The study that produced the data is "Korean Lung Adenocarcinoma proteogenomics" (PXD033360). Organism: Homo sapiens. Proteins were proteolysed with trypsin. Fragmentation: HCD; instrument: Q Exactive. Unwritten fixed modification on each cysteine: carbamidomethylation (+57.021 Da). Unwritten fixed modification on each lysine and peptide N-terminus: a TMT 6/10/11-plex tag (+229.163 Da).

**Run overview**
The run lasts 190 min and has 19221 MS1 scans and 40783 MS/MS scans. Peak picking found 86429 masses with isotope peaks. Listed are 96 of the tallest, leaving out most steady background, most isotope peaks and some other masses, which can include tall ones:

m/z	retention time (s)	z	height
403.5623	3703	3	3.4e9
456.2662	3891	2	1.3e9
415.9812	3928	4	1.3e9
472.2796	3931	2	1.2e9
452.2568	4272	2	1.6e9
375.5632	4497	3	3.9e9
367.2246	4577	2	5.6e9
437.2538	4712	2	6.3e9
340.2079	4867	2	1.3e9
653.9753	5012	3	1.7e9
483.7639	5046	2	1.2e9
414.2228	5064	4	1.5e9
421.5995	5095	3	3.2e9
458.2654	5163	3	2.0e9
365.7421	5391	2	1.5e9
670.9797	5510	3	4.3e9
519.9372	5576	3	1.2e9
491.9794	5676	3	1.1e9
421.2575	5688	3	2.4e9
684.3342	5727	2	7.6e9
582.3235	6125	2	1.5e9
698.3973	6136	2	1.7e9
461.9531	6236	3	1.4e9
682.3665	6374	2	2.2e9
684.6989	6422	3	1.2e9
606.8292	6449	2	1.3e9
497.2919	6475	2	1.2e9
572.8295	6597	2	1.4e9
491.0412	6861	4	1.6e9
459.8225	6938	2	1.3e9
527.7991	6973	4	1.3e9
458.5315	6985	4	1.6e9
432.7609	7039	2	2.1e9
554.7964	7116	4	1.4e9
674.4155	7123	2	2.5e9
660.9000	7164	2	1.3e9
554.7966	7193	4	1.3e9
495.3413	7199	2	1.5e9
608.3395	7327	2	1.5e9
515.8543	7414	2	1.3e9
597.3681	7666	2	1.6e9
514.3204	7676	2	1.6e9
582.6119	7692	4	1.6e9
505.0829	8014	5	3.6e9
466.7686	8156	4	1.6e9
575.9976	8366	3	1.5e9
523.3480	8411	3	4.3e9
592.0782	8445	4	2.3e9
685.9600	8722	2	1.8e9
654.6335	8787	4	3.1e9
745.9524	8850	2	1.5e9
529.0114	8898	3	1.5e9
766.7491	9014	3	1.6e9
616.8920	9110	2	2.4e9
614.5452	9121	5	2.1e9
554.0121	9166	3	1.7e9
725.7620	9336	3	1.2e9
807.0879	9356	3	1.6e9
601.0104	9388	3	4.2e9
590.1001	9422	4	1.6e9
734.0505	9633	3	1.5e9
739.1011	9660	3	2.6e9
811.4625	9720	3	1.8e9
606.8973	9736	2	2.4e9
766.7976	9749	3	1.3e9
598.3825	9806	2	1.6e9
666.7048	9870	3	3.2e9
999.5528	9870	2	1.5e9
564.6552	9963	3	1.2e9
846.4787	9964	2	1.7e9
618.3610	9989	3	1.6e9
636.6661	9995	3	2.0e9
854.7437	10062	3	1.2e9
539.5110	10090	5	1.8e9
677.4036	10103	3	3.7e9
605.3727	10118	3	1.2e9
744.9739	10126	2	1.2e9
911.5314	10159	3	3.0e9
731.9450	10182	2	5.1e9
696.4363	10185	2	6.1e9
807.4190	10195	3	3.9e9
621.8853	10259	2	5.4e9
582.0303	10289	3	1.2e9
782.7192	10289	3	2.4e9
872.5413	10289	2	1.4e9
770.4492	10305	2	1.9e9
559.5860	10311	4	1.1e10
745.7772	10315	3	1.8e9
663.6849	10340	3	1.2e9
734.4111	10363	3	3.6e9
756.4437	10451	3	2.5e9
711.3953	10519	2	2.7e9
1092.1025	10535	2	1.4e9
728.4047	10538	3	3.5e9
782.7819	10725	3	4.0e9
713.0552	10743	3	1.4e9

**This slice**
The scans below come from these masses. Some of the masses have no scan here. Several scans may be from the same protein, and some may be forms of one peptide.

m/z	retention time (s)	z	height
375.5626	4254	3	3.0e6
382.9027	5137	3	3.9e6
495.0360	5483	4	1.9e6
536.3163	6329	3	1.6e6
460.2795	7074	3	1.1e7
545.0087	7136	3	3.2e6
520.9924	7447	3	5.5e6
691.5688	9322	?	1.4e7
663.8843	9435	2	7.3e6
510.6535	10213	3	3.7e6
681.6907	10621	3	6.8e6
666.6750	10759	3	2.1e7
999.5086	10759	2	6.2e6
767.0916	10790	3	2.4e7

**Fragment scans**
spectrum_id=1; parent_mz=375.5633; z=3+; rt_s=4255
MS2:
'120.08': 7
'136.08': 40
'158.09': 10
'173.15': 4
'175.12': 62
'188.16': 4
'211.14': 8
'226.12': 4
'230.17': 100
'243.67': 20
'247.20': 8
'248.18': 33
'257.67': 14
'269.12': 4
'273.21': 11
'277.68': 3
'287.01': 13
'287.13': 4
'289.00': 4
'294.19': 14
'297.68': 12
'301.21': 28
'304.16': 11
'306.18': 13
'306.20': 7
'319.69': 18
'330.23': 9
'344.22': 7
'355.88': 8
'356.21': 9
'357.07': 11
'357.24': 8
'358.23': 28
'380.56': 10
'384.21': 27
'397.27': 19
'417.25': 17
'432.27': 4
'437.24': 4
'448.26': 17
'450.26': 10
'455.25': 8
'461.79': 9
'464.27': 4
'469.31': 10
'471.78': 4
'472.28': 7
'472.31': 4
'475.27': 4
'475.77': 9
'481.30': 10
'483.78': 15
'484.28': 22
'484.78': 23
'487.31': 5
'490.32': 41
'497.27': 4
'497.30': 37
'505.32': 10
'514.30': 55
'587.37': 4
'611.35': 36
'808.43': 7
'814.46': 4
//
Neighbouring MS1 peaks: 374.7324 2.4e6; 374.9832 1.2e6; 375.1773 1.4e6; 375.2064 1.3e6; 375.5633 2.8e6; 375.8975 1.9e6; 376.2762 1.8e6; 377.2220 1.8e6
Ion assignments: 158.09 y1-NH3 | 175.12 y1 | 230.17 cleaved tag | 257.67 b2 2+ | 287.13 y2-NH3 | 297.68 b3-NH3 2+ | 304.16 y2 | 306.18 y5 2+ | 306.20 b3 2+ | 330.23 a1 | 358.23 b1 | 417.25 y3 | 437.24 PPLE internal | 497.27 y4-NH3 | 497.30 b2-NH3 | 514.30 y4 | 611.35 y5
Top candidate: QRPPLER
Reliability: 0.99
From: RNA-binding protein FXR2 (FXR2, P51116)

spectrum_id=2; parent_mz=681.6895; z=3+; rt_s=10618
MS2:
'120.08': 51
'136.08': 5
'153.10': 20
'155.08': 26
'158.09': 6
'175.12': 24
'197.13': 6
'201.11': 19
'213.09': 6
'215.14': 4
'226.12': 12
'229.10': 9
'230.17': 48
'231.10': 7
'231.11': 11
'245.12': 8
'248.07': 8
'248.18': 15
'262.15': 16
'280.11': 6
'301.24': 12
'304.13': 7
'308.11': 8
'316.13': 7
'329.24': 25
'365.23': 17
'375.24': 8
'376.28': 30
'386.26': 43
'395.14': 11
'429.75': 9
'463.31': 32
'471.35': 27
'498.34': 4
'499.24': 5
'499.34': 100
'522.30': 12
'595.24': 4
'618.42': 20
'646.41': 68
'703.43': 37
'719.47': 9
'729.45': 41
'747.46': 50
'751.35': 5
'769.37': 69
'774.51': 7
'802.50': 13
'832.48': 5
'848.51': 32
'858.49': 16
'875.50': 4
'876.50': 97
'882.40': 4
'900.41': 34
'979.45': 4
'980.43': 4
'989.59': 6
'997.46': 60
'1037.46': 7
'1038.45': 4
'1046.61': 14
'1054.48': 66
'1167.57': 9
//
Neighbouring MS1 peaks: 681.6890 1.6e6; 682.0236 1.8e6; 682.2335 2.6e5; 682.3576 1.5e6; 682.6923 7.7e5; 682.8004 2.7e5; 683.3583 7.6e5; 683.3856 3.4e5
Ion assignments: 120.08 F immonium | 155.08 GP internal | 158.09 y1-NH3 | 175.12 y1 | 201.11 PM-CO internal | 213.09 TE-H2O internal | 229.10 PM internal | 230.17 cleaved tag | 231.10 TE internal | 245.12 y2-NH3 | 248.07 SC internal | 262.15 y2 | 280.11 CF-CO internal | 301.24 a1 | 308.11 CF internal | 316.13 PMS internal | 329.24 b1 | 375.24 y3 | 386.26 b2 | 395.14 SCF internal | 471.35 a3 | 499.24 y8 2+ | 499.34 b3 | 522.30 y4 | 618.42 a4 | 646.41 b4 | 719.47 a5 | 729.45 b5-H2O | 747.46 b5 | 751.35 y6-H2O | 769.37 y6 | 848.51 a6 | 858.49 b6-H2O | 876.50 b6 | 882.40 y7-H2O | 900.41 y7 | 979.45 y8-H2O | 980.43 y8-NH3 | 989.59 b7 | 997.46 y8 | 1037.46 y9-NH3 | 1046.61 b8 | 1054.48 y9 | 1167.57 y10
Top candidate: VGLFTEIGPMSCFISR
Reliability: 0.99
From: DNA-directed RNA polymerase II subunit RPB7 (POLR2G, P62487)

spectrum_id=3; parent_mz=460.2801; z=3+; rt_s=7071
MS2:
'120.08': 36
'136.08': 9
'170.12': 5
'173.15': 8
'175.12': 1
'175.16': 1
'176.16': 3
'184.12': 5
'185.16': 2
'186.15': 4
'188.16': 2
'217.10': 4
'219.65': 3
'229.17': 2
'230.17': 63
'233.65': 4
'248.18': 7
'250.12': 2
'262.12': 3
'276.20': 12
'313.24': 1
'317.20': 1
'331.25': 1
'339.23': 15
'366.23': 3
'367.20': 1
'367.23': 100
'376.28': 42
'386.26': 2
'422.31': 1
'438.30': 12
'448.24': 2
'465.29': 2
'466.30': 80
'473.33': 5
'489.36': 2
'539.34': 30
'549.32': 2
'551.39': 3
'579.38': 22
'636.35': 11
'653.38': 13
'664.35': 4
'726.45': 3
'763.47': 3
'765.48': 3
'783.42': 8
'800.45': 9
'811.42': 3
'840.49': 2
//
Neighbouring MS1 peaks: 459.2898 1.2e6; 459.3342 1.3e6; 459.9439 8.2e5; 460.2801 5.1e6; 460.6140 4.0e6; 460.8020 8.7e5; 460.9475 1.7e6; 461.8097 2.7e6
Ion assignments: 120.08 F immonium | 136.08 Y immonium | 184.12 b1 2+ | 230.17 cleaved tag | 233.65 b2 2+ | 262.12 FN internal | 339.23 a1 | 367.23 b1 | 376.28 y1 | 438.30 a2 | 466.30 b2 | 539.34 y2 | 551.39 a3 | 579.38 b3 | 636.35 y3-NH3 | 653.38 y3 | 726.45 b4 | 783.42 y4-NH3 | 800.45 y4 | 840.49 b5
Top candidate: HVIFNYK
Reliability: 0.99
From: Calreticulin (CALR, P27797)

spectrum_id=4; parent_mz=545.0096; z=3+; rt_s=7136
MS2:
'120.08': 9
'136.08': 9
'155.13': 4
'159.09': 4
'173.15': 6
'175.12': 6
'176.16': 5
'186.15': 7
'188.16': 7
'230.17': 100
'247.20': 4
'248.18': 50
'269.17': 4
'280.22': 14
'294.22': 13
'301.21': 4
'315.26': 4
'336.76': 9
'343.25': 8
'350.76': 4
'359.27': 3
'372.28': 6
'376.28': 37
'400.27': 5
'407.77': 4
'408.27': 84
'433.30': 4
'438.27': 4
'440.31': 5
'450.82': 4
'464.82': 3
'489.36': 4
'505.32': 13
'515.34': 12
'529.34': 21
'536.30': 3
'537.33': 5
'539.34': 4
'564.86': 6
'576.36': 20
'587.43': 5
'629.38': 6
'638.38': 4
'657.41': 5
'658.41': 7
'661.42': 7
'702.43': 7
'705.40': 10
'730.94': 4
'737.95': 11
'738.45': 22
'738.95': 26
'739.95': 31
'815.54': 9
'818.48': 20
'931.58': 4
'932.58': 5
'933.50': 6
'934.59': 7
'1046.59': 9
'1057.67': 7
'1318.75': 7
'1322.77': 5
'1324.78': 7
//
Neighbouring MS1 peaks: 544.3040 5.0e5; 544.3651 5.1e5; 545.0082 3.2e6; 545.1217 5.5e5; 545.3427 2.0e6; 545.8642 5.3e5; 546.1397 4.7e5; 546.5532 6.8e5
Ion assignments: 230.17 cleaved tag | 294.22 b1 2+ | 350.76 b2 2+ | 376.28 y1 | 408.27 b3 2+ | 464.82 b4 2+ | 505.32 y2 | 529.34 b5 2+ | 539.34 parent-NH3 3+ | 564.86 b6 2+ | 576.36 y3 | 587.43 b1 | 629.38 b7 2+ | 705.40 y4 | 815.54 b3 | 818.48 y5 | 1046.59 y7 | 1057.67 b5
Top candidate: KIDLEAEK
Reliability: 0.99
From: NHL repeat-containing protein 2 (NHLRC2, Q8NBF2)

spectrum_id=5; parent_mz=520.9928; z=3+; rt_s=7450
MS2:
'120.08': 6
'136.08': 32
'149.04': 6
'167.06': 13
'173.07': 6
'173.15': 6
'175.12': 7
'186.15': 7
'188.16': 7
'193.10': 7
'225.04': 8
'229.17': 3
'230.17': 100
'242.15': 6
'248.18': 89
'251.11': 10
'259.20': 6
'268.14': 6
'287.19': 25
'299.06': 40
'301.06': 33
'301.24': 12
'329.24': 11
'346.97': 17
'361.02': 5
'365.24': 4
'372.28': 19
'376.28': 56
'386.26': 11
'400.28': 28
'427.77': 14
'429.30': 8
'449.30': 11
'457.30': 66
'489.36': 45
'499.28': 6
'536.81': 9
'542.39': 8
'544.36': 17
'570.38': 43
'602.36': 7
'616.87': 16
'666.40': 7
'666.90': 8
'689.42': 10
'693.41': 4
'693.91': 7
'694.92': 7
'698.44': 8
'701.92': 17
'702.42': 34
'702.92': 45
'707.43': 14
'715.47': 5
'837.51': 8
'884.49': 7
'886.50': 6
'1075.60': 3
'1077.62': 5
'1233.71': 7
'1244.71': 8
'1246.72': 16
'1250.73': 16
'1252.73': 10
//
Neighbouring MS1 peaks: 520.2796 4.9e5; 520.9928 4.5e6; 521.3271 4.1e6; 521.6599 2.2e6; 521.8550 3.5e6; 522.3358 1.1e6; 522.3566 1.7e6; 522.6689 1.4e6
Ion assignments: 230.17 cleaved tag | 242.15 GAI internal | 301.24 a1 | 329.24 b1 | 376.28 y1 | 386.26 b2 | 427.77 b6 2+ | 429.30 a3 | 457.30 b3 | 489.36 y2 | 536.81 b7 2+ | 542.39 a4 | 570.38 b4 | 616.87 y8 2+ | 689.42 y3-H2O | 698.44 b5 | 707.43 y3 | 837.51 b6-NH3
Top candidate: VGAIQRW(diox)LK
Reliability: 0.90
From: Endoplasmic reticulum resident protein 29 (ERP29, P30040)

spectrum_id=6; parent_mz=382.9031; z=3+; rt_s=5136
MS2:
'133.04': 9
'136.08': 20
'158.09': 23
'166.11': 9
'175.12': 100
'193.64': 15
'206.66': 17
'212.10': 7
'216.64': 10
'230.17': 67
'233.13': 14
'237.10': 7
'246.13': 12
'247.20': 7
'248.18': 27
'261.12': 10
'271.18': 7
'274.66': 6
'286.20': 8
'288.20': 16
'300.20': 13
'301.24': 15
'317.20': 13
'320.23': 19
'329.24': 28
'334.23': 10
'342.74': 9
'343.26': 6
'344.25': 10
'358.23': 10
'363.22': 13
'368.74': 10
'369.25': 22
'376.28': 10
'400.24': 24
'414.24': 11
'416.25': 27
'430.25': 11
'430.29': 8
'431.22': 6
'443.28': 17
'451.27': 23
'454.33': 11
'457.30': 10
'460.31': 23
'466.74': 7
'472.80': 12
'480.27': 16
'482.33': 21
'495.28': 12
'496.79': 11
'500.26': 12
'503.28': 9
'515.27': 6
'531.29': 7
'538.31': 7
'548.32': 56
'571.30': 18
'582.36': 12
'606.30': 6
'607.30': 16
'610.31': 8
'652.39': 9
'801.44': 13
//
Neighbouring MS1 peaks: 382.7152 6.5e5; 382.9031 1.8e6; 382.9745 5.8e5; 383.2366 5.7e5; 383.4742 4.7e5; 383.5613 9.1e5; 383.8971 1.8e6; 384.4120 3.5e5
Ion assignments: 136.08 Y immonium | 158.09 y1-NH3 | 175.12 y1 | 230.17 cleaved tag | 271.18 y2-NH3 | 274.66 y4 2+ | 288.20 y2 | 300.20 b3 2+ | 301.24 a1 | 329.24 b1 | 430.25 b5 2+ | 443.28 b2 | 451.27 y3 | 531.29 y4-NH3 | 548.32 y4 | 582.36 b3-NH3 | 801.44 y6-NH3
Top candidate: VNRPYLR
Reliability: 0.99
From: Ankyrin repeat and IBR domain-containing protein 1 (ANKIB1, Q9P2G1)

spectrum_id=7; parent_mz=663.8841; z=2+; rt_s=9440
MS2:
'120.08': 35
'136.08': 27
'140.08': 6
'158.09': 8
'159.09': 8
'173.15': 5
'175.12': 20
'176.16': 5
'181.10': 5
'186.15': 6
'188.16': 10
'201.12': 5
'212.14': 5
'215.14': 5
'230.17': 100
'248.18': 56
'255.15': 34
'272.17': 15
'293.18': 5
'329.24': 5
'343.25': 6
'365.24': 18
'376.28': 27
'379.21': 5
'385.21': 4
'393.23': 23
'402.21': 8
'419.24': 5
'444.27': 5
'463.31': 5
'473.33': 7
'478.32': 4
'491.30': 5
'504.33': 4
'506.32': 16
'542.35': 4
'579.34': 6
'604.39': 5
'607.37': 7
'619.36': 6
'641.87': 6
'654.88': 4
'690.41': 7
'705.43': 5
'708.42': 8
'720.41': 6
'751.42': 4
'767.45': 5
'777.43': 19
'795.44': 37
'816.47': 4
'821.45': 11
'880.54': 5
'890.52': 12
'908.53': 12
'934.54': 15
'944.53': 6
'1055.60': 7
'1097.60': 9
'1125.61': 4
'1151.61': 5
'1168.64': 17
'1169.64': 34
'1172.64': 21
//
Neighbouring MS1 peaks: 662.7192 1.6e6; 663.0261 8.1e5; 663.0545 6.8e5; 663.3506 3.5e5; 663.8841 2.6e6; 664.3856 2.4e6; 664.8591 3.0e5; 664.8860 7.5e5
Ion assignments: 120.08 F immonium | 136.08 Y immonium | 158.09 y1-NH3 | 175.12 y1 | 201.12 SL internal | 215.14 LT internal | 230.17 cleaved tag | 255.15 y2-NH3 | 272.17 y2 | 365.24 a1 | 393.23 b1 | 402.21 y3-NH3 | 419.24 y3 | 478.32 a2 | 506.32 b2 | 607.37 b3 | 619.36 y5 | 654.88 parent-H2O 2+ | 690.41 b4-H2O | 720.41 y6 | 767.45 a5 | 777.43 b5-H2O | 795.44 b5 | 821.45 y7 | 880.54 a6 | 890.52 b6-H2O | 908.53 b6 | 934.54 y8 | 1055.60 b7
Top candidate: YLTTSLFPR
Reliability: 0.99
From: Vacuolar fusion protein CCZ1 homolog (CCZ1, P86791)

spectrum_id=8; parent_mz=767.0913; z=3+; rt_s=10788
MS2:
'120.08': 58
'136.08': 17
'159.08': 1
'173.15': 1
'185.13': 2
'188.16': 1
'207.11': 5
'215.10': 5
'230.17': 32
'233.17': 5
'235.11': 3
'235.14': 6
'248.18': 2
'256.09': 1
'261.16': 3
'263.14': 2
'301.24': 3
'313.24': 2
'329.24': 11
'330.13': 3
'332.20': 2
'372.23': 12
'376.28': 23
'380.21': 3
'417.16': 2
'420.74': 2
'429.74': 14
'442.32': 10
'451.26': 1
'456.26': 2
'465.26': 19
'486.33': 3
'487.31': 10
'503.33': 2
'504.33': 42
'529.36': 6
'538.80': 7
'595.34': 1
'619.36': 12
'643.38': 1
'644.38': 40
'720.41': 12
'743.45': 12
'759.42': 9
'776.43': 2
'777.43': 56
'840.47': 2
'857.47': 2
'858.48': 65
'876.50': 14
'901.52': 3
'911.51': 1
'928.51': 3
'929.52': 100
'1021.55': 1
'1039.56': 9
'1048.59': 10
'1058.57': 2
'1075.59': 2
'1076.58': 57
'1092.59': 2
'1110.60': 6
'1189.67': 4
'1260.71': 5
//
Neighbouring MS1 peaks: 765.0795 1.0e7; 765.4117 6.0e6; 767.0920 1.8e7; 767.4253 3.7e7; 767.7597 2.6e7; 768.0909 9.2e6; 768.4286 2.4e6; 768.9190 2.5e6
Ion assignments: 120.08 F immonium | 136.08 Y immonium | 159.08 GT internal | 185.13 IA internal | 207.11 AY-CO internal | 215.10 DV internal | 230.17 cleaved tag | 233.17 FI-CO internal | 235.11 AY internal | 235.14 YV-CO internal | 261.16 FI internal | 263.14 YV internal | 301.24 a1 | 329.24 b1 | 330.13 DVD internal | 332.20 AFI internal | 376.28 y1 | 380.21 y5-H2O 2+ | 417.16 SDVD internal | 442.32 b2 | 486.33 y2-H2O | 487.31 y2-NH3 | 504.33 y2 | 529.36 b3 | 619.36 y3 | 644.38 b4 | 720.41 y4 | 743.45 b5 | 759.42 y5-H2O | 777.43 y5 | 840.47 b6-H2O | 858.48 b6 | 876.50 y6 | 901.52 a7 | 911.51 b7-H2O | 929.52 b7 | 1021.55 y7-H2O | 1039.56 y7 | 1048.59 a8 | 1058.57 b8-H2O | 1076.58 b8 | 1092.59 y8-H2O | 1110.60 y8 | 1189.67 b9 | 1260.71 b10
Top candidate: VLSDVDAFIAYVGTDQK
Reliability: 0.99
From: Exportin-5 (XPO5, Q9HAV4)

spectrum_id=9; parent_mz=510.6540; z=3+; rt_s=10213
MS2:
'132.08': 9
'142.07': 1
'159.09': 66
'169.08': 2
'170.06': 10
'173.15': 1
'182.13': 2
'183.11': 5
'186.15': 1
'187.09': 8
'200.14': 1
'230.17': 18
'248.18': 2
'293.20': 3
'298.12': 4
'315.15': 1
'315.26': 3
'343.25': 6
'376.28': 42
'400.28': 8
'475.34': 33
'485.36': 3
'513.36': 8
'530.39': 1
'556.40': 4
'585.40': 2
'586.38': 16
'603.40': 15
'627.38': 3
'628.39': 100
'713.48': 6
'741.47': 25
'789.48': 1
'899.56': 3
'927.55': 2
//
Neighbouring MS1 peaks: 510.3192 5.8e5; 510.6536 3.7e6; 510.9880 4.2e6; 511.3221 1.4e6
Ion assignments: 159.09 W immonium | 230.17 cleaved tag | 315.15 WQ internal | 315.26 a1 | 343.25 b1 | 376.28 y1 | 400.28 b2 | 475.34 y2 | 485.36 a3 | 513.36 b3 | 585.40 y3-H2O | 586.38 y3-NH3 | 603.40 y3 | 628.39 b4 | 713.48 a5 | 741.47 b5 | 789.48 y4 | 899.56 a6 | 927.55 b6
Top candidate: LGLDLWQVK
Reliability: 0.99
From: Calreticulin (CALR, P27797)

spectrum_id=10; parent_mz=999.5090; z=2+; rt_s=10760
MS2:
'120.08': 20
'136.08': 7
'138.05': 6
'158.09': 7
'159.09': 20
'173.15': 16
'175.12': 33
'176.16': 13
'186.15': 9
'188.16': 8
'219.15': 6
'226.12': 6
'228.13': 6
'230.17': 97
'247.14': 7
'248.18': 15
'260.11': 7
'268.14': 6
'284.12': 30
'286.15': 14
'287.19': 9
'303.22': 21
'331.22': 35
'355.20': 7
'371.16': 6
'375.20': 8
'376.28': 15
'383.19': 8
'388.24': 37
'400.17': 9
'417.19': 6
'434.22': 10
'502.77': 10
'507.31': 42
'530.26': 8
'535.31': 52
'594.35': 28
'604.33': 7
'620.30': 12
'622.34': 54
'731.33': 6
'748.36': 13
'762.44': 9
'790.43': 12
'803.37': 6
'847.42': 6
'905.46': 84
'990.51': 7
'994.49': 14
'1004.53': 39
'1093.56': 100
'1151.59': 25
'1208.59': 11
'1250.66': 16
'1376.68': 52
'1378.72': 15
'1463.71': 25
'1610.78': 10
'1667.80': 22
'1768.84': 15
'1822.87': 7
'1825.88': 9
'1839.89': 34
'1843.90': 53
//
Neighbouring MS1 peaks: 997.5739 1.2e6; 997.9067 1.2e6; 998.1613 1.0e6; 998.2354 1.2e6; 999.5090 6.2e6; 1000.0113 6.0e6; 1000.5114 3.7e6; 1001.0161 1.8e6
Ion assignments: 120.08 F immonium | 158.09 y1-NH3 | 159.09 W immonium | 175.12 y1 | 219.15 VF-CO internal | 228.13 VQ internal | 230.17 cleaved tag | 247.14 VF internal | 260.11 MQ internal | 284.12 PAD internal | 286.15 y2-NH3 | 303.22 a1 | 331.22 b1 | 371.16 SPAD internal | 375.20 FVQ internal | 383.19 PADV internal | 388.24 b2 | 417.19 y3-NH3 | 434.22 y3 | 507.31 a3 | 530.26 PADVF internal | 535.31 b3 | 594.35 a4 | 604.33 b4-H2O | 620.30 y4 | 622.34 b4 | 731.33 y5-NH3 | 748.36 y5 | 762.44 a6 | 790.43 b6 | 847.42 y6 | 905.46 b7 | 990.51 parent-H2O 2+ | 994.49 y7 | 1004.53 b8 | 1093.56 y8 | 1151.59 b9 | 1208.59 y9 | 1250.66 b10 | 1376.68 y11 | 1378.72 b11 | 1463.71 y12 | 1610.78 y13 | 1667.80 y14
Top candidate: TGFSPADVFVQWMQR
Reliability: 0.99
From: Immunoglobulin heavy constant mu (IGHM, P01871) (or a close relative)

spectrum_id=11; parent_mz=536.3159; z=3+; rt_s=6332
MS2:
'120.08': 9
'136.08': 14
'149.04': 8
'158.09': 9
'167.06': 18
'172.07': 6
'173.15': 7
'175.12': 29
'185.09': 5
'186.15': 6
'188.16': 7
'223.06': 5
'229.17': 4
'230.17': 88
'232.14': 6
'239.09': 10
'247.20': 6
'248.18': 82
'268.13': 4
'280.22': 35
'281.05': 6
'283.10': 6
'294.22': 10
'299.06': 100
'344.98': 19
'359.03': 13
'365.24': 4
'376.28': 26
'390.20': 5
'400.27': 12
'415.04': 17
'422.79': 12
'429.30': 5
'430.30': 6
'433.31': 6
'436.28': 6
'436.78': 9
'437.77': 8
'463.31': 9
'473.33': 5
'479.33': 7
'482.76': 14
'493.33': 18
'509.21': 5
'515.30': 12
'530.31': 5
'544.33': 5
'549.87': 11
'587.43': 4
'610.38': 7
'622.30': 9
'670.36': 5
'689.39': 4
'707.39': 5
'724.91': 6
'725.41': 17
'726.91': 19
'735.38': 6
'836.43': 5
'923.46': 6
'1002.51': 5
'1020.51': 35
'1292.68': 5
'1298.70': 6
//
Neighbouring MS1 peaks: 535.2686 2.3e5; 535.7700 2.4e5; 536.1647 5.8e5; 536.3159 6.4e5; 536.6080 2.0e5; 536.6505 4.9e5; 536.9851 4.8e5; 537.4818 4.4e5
Ion assignments: 158.09 y1-NH3 | 175.12 y1 | 230.17 cleaved tag | 294.22 b1 2+ | 436.78 b4 2+ | 493.33 b5 2+ | 509.21 y4 | 530.31 parent-H2O 3+ | 549.87 b6 2+ | 587.43 b1 | 622.30 y5 | 735.38 y6 | 836.43 y7 | 923.46 y8 | 1002.51 y9-H2O | 1020.51 y9
Top candidate: KPSTLLSCSR
Reliability: 0.99
From: Bridge-like lipid transfer protein family member 3A (BLTP3A, Q6BDS2)

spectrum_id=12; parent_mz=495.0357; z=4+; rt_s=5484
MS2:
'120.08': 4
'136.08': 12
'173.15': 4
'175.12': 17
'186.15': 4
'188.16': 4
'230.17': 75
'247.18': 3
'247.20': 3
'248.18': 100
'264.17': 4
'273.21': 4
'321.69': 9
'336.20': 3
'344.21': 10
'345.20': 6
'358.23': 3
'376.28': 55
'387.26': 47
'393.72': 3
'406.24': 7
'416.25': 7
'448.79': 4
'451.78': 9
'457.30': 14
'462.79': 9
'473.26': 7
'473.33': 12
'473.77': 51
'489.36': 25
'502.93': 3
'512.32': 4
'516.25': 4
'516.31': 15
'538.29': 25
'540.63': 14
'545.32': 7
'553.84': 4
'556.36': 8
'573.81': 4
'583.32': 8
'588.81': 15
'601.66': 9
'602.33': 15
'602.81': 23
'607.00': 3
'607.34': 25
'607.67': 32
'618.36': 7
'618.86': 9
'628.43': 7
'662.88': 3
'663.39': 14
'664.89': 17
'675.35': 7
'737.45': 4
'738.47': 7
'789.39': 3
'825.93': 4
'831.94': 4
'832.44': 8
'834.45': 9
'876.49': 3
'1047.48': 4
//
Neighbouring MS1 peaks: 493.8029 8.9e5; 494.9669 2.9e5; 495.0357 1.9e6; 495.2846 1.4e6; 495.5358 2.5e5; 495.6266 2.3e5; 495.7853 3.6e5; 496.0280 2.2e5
Ion assignments: 230.17 cleaved tag | 345.20 b1 | 376.28 y1 | 387.26 y4 2+ | 416.25 b3 2+ | 451.78 y5 2+ | 473.77 b4 2+ | 489.36 y2 | 516.31 y6 2+ | 538.29 b5 2+ | 573.81 y7 2+ | 602.33 KQ(deam)D internal | 602.81 b6 2+ | 628.43 y3-NH3
Top candidate: DKQ(deam)DEEQRLK
Reliability: 0.99
From: Calreticulin (CALR, P27797)

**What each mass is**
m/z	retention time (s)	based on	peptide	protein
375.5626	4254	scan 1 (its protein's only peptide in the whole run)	QRPPLER	FXR2 (rests on one peptide)
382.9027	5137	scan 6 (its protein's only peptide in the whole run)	VNRPYLR	ANKIB1 (rests on one peptide)
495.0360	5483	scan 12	DKQ(deam)DEEQRLK	CALR
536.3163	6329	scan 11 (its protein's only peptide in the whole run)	KPSTLLSCSR	BLTP3A (rests on one peptide)
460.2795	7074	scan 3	HVIFNYK	CALR
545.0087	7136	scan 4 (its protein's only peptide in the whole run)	KIDLEAEK	NHLRC2 (rests on one peptide)
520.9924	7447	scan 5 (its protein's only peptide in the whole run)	VGAIQRW(diox)LK	ERP29 (rests on one peptide)
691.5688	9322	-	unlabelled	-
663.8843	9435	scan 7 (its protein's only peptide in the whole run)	YLTTSLFPR	CCZ1 (rests on one peptide)
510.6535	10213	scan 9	LGLDLWQVK	CALR
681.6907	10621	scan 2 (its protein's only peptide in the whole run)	VGLFTEIGPMSCFISR	POLR2G (rests on one peptide)
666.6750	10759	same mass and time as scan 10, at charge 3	TGFSPADVFVQWMQR	IGHM (or a close relative)
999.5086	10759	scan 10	TGFSPADVFVQWMQR	IGHM (or a close relative)
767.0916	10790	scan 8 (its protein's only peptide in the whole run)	VLSDVDAFIAYVGTDQK	XPO5 (rests on one peptide)

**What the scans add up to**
- Scans 3, 9 and 12: 3 peptides of Calreticulin (CALR, P27797). These scans cover residues 145-151, 314-322 and 359-368 of its 417 residues.